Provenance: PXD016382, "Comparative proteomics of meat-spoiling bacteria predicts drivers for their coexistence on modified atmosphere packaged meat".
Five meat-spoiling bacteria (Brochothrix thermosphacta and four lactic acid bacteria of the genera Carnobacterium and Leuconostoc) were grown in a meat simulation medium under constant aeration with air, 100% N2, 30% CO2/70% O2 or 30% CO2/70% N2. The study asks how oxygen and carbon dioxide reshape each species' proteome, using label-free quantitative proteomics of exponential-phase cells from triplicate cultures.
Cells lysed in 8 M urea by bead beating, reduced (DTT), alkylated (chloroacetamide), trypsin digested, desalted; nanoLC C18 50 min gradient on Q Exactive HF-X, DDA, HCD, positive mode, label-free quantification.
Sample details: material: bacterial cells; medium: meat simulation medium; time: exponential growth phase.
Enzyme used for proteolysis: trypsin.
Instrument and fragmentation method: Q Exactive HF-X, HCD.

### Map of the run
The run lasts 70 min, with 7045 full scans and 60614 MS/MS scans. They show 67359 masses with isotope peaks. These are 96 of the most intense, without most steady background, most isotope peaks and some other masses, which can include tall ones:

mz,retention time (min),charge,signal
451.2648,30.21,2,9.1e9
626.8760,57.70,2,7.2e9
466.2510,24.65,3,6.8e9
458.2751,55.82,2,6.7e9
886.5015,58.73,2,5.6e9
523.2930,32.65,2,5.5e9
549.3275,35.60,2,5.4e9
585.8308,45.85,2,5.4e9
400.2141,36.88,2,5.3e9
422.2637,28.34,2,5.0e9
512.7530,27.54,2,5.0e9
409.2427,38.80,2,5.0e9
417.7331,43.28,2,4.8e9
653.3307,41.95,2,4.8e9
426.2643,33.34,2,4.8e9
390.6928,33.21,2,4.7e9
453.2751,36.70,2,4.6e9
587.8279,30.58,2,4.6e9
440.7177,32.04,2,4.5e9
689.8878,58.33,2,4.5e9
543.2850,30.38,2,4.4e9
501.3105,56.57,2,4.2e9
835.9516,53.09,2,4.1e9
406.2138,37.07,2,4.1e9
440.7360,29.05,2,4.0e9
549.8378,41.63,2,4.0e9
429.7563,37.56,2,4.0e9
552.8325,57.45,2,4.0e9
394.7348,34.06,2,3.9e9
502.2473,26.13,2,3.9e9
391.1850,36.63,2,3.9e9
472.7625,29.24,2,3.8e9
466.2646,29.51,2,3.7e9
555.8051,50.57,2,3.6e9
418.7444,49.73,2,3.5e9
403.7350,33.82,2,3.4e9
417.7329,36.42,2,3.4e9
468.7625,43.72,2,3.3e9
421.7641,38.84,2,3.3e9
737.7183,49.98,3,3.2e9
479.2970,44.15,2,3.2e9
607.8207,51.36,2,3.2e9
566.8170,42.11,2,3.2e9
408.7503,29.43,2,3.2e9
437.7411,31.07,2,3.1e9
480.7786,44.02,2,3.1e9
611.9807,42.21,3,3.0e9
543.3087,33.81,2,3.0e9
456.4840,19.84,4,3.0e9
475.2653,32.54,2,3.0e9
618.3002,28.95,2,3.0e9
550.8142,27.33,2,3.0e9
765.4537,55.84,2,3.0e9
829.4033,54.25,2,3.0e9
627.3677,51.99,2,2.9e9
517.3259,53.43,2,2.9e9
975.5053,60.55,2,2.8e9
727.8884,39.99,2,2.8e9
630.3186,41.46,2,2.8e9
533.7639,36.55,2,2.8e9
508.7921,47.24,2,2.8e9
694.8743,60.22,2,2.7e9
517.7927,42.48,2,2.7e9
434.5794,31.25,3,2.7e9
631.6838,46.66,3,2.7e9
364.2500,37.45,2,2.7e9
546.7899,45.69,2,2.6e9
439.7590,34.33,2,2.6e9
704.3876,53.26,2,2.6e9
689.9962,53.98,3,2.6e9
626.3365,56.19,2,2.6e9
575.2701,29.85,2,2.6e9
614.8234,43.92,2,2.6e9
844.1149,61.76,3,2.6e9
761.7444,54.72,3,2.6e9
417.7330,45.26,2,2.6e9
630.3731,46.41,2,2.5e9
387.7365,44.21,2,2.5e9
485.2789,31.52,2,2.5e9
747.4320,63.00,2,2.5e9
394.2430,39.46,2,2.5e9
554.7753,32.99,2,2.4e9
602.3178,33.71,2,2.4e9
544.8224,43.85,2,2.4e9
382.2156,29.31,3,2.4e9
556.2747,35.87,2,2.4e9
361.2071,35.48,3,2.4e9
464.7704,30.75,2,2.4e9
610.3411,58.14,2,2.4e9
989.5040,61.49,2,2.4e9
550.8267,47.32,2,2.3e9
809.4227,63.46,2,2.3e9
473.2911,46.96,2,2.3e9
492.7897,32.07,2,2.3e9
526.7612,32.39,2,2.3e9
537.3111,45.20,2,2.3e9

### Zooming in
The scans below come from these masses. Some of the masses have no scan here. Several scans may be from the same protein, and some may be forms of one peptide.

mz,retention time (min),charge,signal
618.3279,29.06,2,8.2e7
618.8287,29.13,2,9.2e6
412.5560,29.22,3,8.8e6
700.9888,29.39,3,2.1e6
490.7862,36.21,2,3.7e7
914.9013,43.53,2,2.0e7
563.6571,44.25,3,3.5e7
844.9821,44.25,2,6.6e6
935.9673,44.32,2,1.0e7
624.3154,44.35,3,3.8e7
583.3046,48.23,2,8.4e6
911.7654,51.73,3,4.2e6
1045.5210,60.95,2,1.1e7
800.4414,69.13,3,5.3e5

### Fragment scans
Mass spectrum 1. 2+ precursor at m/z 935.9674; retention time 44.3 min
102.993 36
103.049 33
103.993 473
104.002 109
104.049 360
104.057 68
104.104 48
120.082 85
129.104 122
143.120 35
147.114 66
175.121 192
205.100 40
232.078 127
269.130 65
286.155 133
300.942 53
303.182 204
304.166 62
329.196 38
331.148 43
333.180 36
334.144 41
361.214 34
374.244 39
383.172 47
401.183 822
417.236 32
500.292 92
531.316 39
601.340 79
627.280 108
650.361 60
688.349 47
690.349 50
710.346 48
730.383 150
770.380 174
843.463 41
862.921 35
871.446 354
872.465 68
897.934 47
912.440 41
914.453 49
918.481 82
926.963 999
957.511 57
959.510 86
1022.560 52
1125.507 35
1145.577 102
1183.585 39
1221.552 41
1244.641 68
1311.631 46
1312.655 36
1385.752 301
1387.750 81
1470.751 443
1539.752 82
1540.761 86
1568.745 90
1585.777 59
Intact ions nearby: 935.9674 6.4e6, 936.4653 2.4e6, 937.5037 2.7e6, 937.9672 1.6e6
Proposed peptide: ERDPEVWSAIQQEGAR, probability 0.99
Source protein: Serine hydroxymethyltransferase (glyA, A0ABM9V107)
Annotation: {"p-H2O^2": 926.963, "b3": 401.183, "y13": 1470.751, "y15^2": 871.446, "y3": 303.182, "y1": 175.121, "b2": 286.155, "b5": 627.280, "y10": 1145.577, "b13": 1568.745, "y9": 959.510, "a13": 1540.761, "y8": 872.465, "y11": 1244.641, "b2-NH3": 269.130, "y14": 1585.777, "y6": 688.349, "b3-H2O": 383.172, "b11": 1311.631, "b7": 912.440, "b10": 1183.585, "y15-NH3^2": 862.921}

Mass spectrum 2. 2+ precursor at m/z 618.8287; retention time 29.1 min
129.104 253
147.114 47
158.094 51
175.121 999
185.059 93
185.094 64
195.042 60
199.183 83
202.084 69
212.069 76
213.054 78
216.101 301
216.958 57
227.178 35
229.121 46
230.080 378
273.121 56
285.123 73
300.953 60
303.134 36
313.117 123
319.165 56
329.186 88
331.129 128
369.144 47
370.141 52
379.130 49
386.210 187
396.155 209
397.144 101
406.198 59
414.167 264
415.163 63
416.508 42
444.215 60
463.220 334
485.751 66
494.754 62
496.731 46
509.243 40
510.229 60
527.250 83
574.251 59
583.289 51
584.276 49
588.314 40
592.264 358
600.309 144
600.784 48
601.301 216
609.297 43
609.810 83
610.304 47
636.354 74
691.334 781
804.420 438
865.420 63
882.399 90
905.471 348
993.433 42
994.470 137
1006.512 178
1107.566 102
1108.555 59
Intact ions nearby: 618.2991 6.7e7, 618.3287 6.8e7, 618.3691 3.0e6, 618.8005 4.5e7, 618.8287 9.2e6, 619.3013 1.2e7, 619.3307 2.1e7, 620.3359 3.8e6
Proposed peptide: KLENDGYIQR via the M+1 peak, probability 0.70
Source protein: MarR family transcriptional regulator (C122C_0063, A0A9Q3XTD7), if the peptide is right
Annotation: {"y1": 175.121, "b5": 600.309, "y8": 994.470, "y9": 1107.566, "y5": 636.354, "y7": 865.420, "y1-NH3": 158.094}

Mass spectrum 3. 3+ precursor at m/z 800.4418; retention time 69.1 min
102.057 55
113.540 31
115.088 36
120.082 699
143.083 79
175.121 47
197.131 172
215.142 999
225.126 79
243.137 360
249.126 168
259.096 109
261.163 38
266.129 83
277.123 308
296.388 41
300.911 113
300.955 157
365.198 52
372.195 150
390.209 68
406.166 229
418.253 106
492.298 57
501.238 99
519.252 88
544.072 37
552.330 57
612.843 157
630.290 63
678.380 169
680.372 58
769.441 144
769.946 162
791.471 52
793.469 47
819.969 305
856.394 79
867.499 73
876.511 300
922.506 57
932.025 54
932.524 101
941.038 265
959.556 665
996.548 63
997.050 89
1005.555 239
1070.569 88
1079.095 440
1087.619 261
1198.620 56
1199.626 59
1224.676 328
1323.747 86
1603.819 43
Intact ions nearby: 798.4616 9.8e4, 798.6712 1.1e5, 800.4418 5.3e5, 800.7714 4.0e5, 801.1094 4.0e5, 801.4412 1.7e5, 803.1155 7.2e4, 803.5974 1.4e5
Proposed peptide: EIFEELTTLVHQPAIWFVAR, probability 0.99
Source protein: MarR family transcriptional regulator (C122C_0063, A0A9Q3XTD7)
Annotation: {"a2": 215.142, "immonium F": 120.082, "y8": 959.556, "y18^2": 1079.095, "b2": 243.137, "y10": 1224.676, "internal-FE": 277.123, "y14^2": 819.969, "y15^2": 876.511, "y16^2": 941.038, "y9": 1087.619, "y17^2": 1005.555, "internal-FEE": 406.166, "y5": 678.380, "internal-FE-CO": 249.126, "y13^2+i": 769.946, "y10^2": 612.843, "b3-H2O": 372.195, "y13^2": 769.441, "internal-EE": 259.096, "y16-NH3^2": 932.524, "b4-H2O": 501.238, "y17-NH3^2": 997.050, "y18-NH3^2": 1070.569, "b4": 519.252, "y11": 1323.747, "internal-HQ": 266.129, "b2-H2O": 225.126, "y15-H2O^2": 867.499, "b3": 390.209, "b5-H2O": 630.290, "y17-H2O^2": 996.548, "y4": 492.298, "a1": 102.057, "y16-H2O^2": 932.025, "y6": 791.471, "internal-VHQ": 365.198, "y1": 175.121, "internal-IF": 261.163}

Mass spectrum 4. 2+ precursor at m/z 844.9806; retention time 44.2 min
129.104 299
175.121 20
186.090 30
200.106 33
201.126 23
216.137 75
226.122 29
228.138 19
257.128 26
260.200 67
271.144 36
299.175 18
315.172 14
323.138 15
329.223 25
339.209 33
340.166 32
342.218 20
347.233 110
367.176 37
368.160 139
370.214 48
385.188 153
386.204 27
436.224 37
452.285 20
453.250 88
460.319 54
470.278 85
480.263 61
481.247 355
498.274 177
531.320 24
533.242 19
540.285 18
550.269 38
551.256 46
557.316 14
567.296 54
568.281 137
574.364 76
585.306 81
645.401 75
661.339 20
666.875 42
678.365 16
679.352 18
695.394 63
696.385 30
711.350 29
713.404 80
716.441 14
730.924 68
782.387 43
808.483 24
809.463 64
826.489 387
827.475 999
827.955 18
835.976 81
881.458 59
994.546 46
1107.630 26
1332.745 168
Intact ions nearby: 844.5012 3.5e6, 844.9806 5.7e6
Proposed peptide: EVKPQLIVAGASAYSR, probability 0.90
Source protein: Serine hydroxymethyltransferase (glyA, A0ABM9V107)
Annotation: {"y13": 1332.745, "p-H2O^2": 835.976, "y14^2": 730.924, "y9": 881.458, "y10": 994.546, "y8": 782.387, "y13^2": 666.875, "b3-H2O": 339.209, "y7": 711.350, "y11": 1107.630, "a3": 329.223, "a2": 201.126, "y1": 175.121}

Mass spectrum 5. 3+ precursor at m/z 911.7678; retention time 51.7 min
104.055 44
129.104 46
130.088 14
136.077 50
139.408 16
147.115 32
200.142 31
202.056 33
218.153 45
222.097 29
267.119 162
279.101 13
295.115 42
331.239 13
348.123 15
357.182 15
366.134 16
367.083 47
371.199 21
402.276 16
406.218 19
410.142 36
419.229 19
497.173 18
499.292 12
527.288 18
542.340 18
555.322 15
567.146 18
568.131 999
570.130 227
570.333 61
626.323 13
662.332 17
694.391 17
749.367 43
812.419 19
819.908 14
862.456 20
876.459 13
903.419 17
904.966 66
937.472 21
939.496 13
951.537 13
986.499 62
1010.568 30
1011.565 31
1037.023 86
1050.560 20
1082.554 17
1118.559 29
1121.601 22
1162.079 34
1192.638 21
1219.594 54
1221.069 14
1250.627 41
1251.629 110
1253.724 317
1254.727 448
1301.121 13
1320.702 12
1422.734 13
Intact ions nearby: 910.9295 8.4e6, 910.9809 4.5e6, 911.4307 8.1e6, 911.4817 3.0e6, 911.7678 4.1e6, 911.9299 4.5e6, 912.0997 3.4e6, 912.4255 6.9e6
Proposed peptide: MYDSYTYGLNSETERLDYEAIAK via the M+1 peak, probability 0.99
Source protein: Serine hydroxymethyltransferase (glyA, A0ABM9V107)
Annotation: {"a2": 267.119, "y18^2": 1037.023, "y16^2": 904.966, "y17^2": 986.499, "y21^2": 1219.594, "immonium Y": 136.077, "y1-H2O": 129.104, "y2": 218.153, "immonium M": 104.055, "b2": 295.115, "b3": 410.142, "y20^2": 1162.079, "y1": 147.115, "y2-H2O": 200.142, "y19^2": 1118.559, "b4": 497.173, "y6": 694.391, "internal-YDS": 366.134, "y4": 402.276, "internal-YDS-H2O": 348.123, "y14^2": 819.908, "y1-NH3": 130.088, "y3": 331.239, "y22^2": 1301.121, "y15^2": 876.459}

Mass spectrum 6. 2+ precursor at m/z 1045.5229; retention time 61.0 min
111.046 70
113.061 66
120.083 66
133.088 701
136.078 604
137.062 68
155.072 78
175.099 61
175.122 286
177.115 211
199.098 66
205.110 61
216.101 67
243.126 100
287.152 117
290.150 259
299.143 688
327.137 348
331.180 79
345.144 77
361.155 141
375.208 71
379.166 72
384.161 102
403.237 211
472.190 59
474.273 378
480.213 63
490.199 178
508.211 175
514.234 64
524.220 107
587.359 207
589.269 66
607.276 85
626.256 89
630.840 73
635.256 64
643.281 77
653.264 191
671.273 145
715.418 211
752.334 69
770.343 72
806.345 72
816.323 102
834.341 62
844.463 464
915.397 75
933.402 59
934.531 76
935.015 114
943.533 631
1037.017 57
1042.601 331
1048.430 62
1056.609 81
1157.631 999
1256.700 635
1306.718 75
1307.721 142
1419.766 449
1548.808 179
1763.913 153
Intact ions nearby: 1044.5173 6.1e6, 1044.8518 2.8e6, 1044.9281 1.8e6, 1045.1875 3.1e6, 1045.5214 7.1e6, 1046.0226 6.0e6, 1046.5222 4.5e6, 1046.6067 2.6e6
Proposed peptide: YYGGTEYVDVVEQLAIDR, probability 0.99
Source protein: Serine hydroxymethyltransferase (glyA, A0ABM9V107)
Annotation: {"y10": 1157.631, "a2": 299.143, "y11": 1256.700, "y8": 943.533, "immonium Y": 136.078, "y7": 844.463, "y12": 1419.766, "y4": 474.273, "b2": 327.137, "y9": 1042.601, "y1": 175.122, "y2": 290.150, "y6": 715.418, "y3": 403.237, "y5": 587.359, "b6-H2O": 653.264, "y13": 1548.808, "y16": 1763.913, "b6": 671.273, "b5-H2O": 524.220, "b3": 384.161, "b7-H2O": 816.323, "internal-GGTE": 345.144, "a6": 643.281, "b8-H2O": 915.397, "a7": 806.345, "internal-YGGT": 379.166, "internal-GGT": 216.101, "b9": 1048.430, "b7": 834.341, "p-NH3^2": 1037.017}

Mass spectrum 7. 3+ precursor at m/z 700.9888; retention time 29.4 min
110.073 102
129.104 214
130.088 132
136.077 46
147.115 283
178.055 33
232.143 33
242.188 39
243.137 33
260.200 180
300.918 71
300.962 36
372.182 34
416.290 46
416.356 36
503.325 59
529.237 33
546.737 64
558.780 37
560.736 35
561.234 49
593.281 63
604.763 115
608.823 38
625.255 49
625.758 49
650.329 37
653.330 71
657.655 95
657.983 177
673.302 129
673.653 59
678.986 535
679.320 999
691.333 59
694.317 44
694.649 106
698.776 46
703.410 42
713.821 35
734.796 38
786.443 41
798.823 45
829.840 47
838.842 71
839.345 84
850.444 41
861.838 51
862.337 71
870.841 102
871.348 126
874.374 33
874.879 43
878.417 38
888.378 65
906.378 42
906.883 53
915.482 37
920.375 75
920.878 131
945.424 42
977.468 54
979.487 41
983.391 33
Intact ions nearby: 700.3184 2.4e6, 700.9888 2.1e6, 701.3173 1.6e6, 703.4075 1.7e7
Proposed peptide: unidentified

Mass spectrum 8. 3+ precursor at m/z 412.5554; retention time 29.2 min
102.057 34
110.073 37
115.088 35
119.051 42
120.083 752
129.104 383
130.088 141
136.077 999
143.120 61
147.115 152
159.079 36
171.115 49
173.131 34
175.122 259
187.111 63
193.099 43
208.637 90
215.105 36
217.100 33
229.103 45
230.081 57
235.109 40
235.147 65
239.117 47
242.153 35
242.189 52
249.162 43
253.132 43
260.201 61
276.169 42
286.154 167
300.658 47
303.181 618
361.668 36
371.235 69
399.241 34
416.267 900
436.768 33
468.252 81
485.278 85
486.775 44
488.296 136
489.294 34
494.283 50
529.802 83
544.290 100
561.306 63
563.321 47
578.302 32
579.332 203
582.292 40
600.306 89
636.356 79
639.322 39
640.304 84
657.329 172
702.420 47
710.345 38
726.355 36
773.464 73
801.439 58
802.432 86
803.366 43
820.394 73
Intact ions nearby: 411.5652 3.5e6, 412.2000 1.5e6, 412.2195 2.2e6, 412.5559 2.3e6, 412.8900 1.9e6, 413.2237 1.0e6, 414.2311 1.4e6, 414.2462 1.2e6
Proposed peptide: KLENDGYIQR, probability 0.99
Source protein: MarR family transcriptional regulator (C122C_0063, A0A9Q3XTD7)
Annotation: {"immonium Y": 136.077, "y3": 416.267, "y2": 303.181, "y1": 175.122, "y4": 579.332, "b6": 657.329, "y2-NH3": 286.154, "y3^2": 208.637, "b5": 600.306, "b4": 485.278, "b6-NH3": 640.304, "b4-NH3": 468.252, "y5": 636.356, "b7": 820.394, "b3": 371.235, "internal-ND": 230.081, "b2": 242.189, "b5^2": 300.658, "b7-NH3": 803.366, "b5-H2O": 582.292, "b6-H2O": 639.322, "internal-IQ": 242.153, "y3-NH3": 399.241, "immonium E": 102.057}

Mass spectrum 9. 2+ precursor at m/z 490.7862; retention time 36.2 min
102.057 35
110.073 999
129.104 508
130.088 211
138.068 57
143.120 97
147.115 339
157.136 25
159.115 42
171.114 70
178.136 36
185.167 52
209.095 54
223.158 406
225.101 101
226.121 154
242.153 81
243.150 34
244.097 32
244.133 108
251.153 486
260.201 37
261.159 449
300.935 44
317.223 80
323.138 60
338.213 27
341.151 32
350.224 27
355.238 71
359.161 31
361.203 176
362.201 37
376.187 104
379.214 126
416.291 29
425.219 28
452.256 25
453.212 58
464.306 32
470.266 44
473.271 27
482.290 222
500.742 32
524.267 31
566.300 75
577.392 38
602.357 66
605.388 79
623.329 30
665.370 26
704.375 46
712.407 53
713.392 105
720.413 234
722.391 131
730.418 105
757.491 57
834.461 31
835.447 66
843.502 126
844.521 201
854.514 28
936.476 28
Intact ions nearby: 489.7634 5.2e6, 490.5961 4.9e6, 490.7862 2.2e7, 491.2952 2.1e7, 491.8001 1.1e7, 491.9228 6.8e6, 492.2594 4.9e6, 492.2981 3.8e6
Proposed peptide: HLQLLDNK, probability 0.99
Source protein: MarR family transcriptional regulator (C122C_0063, A0A9Q3XTD7)
Annotation: {"immonium H": 110.073, "y1-H2O": 129.104, "b2": 251.153, "y2": 261.159, "a2": 223.158, "y1": 147.115, "b6": 720.413, "y1-NH3": 130.088, "b3-H2O": 361.203, "y7": 843.502, "b3": 379.214, "y2-NH3": 244.133, "y6": 730.418, "y6-NH3": 713.392, "y3": 376.187, "internal-LQ": 242.153, "b5": 605.388, "internal-LQL": 355.238, "y5": 602.357, "y6-H2O": 712.407, "internal-QLLD": 470.266, "a5": 577.392, "y2-H2O": 243.150, "b7": 834.461, "y3-NH3": 359.161}
Apparently also in the isolation window: HSEVLVGIK [z=2] - b2 225.101, y2 260.201, y3 317.223, y4 416.291, b4 453.212, b5 566.300, b6 665.370, b7 722.391, y7 757.491, y8 844.521

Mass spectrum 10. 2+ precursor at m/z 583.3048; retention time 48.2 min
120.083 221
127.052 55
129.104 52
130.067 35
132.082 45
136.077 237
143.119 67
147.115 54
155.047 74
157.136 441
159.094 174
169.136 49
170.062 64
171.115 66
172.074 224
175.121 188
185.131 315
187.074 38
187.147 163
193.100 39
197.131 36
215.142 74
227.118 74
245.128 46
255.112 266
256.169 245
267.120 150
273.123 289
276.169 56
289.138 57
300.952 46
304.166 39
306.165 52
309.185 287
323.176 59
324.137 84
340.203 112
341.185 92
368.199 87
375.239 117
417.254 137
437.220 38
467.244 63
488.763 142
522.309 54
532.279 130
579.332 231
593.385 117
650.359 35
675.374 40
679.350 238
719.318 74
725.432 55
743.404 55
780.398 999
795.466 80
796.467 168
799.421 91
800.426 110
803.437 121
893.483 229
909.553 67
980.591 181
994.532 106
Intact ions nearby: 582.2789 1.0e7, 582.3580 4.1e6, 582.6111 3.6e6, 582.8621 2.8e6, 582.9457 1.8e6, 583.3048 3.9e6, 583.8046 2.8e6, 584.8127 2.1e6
Proposed peptide: no reliable match

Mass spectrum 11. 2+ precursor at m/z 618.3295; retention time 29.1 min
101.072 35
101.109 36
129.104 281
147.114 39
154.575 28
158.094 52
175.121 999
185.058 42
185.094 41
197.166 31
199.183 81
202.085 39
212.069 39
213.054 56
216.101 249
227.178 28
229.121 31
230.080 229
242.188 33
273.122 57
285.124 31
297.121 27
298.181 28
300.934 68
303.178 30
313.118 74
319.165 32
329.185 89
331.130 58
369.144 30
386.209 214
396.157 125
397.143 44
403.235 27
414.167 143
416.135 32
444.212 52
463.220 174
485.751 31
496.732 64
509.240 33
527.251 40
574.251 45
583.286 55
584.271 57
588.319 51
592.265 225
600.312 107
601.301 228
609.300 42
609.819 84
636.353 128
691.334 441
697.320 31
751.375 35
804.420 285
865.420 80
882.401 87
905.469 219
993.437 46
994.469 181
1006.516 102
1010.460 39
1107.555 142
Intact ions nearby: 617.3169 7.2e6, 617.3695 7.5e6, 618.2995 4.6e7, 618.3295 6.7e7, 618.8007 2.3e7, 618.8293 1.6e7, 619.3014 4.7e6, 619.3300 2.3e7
The same neutral mass as scan 8, in a different charge state and at about the same time. The peaks in common include that scan's b2, b5, y1, y2 and y5.
Proposed peptide: KLENDGYIQR, probability 0.99
Source protein: MarR family transcriptional regulator (C122C_0063, A0A9Q3XTD7)
Annotation: {"y1": 175.121, "y8": 994.469, "y9": 1107.555, "y5": 636.353, "b5": 600.312, "p-NH3^2": 609.819, "y7": 865.420, "b5-NH3": 583.286, "y1-NH3": 158.094, "a1": 101.109, "y6": 751.375, "immonium Q": 101.072, "b2": 242.188, "y2": 303.178}
Apparently also in the isolation window: DNTTIVEGSGDK [z=2] - y1 147.114, b2 230.080, y3 319.165, b3 331.130, y5 463.220, y6 592.265, y7 691.334, y8 804.420, y9 905.469, y10 1006.516

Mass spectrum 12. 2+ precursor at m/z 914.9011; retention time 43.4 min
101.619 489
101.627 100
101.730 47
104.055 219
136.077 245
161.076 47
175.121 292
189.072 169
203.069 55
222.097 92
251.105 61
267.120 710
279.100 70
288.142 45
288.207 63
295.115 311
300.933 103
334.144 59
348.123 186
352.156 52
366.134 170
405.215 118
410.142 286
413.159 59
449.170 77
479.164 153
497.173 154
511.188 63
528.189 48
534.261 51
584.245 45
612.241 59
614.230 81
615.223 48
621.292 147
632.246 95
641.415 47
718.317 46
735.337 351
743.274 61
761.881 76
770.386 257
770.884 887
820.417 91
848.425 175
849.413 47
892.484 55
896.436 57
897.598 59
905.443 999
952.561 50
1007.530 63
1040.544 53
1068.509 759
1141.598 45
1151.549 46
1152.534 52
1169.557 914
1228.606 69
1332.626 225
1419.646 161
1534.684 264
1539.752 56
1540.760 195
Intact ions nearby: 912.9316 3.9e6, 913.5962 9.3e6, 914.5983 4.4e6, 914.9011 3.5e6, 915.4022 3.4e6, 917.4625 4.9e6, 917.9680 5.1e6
Proposed peptide: MYDSYTYGLNSETER, probability 0.99
Source protein: Serine hydroxymethyltransferase (glyA, A0ABM9V107)
Annotation: {"y8": 905.443, "y10": 1169.557, "y9": 1068.509, "a2": 267.120, "y6": 735.337, "b2": 295.115, "y1": 175.121, "b3": 410.142, "y13": 1534.684, "immonium Y": 136.077, "y11": 1332.626, "immonium M": 104.055, "internal-YDS-H2O": 348.123, "y7": 848.425, "internal-YDS": 366.134, "y12": 1419.646, "b4": 497.173, "b4-H2O": 479.164, "y5": 621.292, "y3": 405.215, "internal-YD": 279.100, "internal-SY": 251.105, "b6-H2O": 743.274, "internal-SYT-H2O": 334.144, "internal-DS": 203.069, "y10-NH3": 1152.534, "internal-SYT": 352.156, "y4": 534.261, "y10-H2O": 1151.549}

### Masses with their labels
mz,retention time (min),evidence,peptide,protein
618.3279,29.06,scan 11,KLENDGYIQR,MarR family transcriptional regulator (A0A9Q3XTD7)
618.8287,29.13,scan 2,KLENDGYIQR via the M+1 peak (uncertain),"MarR family transcriptional regulator (A0A9Q3XTD7), if the peptide is right"
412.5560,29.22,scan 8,KLENDGYIQR,MarR family transcriptional regulator (A0A9Q3XTD7)
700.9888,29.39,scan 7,unassigned,-
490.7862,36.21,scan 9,HLQLLDNK,MarR family transcriptional regulator (A0A9Q3XTD7)
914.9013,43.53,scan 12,MYDSYTYGLNSETER,glyA
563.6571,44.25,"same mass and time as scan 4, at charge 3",EVKPQLIVAGASAYSR,glyA
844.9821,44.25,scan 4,EVKPQLIVAGASAYSR,glyA
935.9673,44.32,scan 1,ERDPEVWSAIQQEGAR,glyA
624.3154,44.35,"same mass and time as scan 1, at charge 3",ERDPEVWSAIQQEGAR,glyA
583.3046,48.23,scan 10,unassigned,-
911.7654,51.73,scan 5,MYDSYTYGLNSETERLDYEAIAK via the M+1 peak,glyA
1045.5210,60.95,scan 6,YYGGTEYVDVVEQLAIDR,glyA
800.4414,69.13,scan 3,EIFEELTTLVHQPAIWFVAR,MarR family transcriptional regulator (A0A9Q3XTD7)

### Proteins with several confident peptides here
- Scans 1, 4, 5, 6 and 12: 5 peptides of Serine hydroxymethyltransferase (glyA, A0ABM9V107). These scans cover residues 5-20, 59-76, 134-156 and 160-175 of its 410 residues.
- Scans 3, 8, 9 and 11: 3 peptides of MarR family transcriptional regulator (C122C_0063, A0A9Q3XTD7). These scans cover residues 5-24, 74-83 and 104-111 of its 203 residues. Scan 2 may belong here too.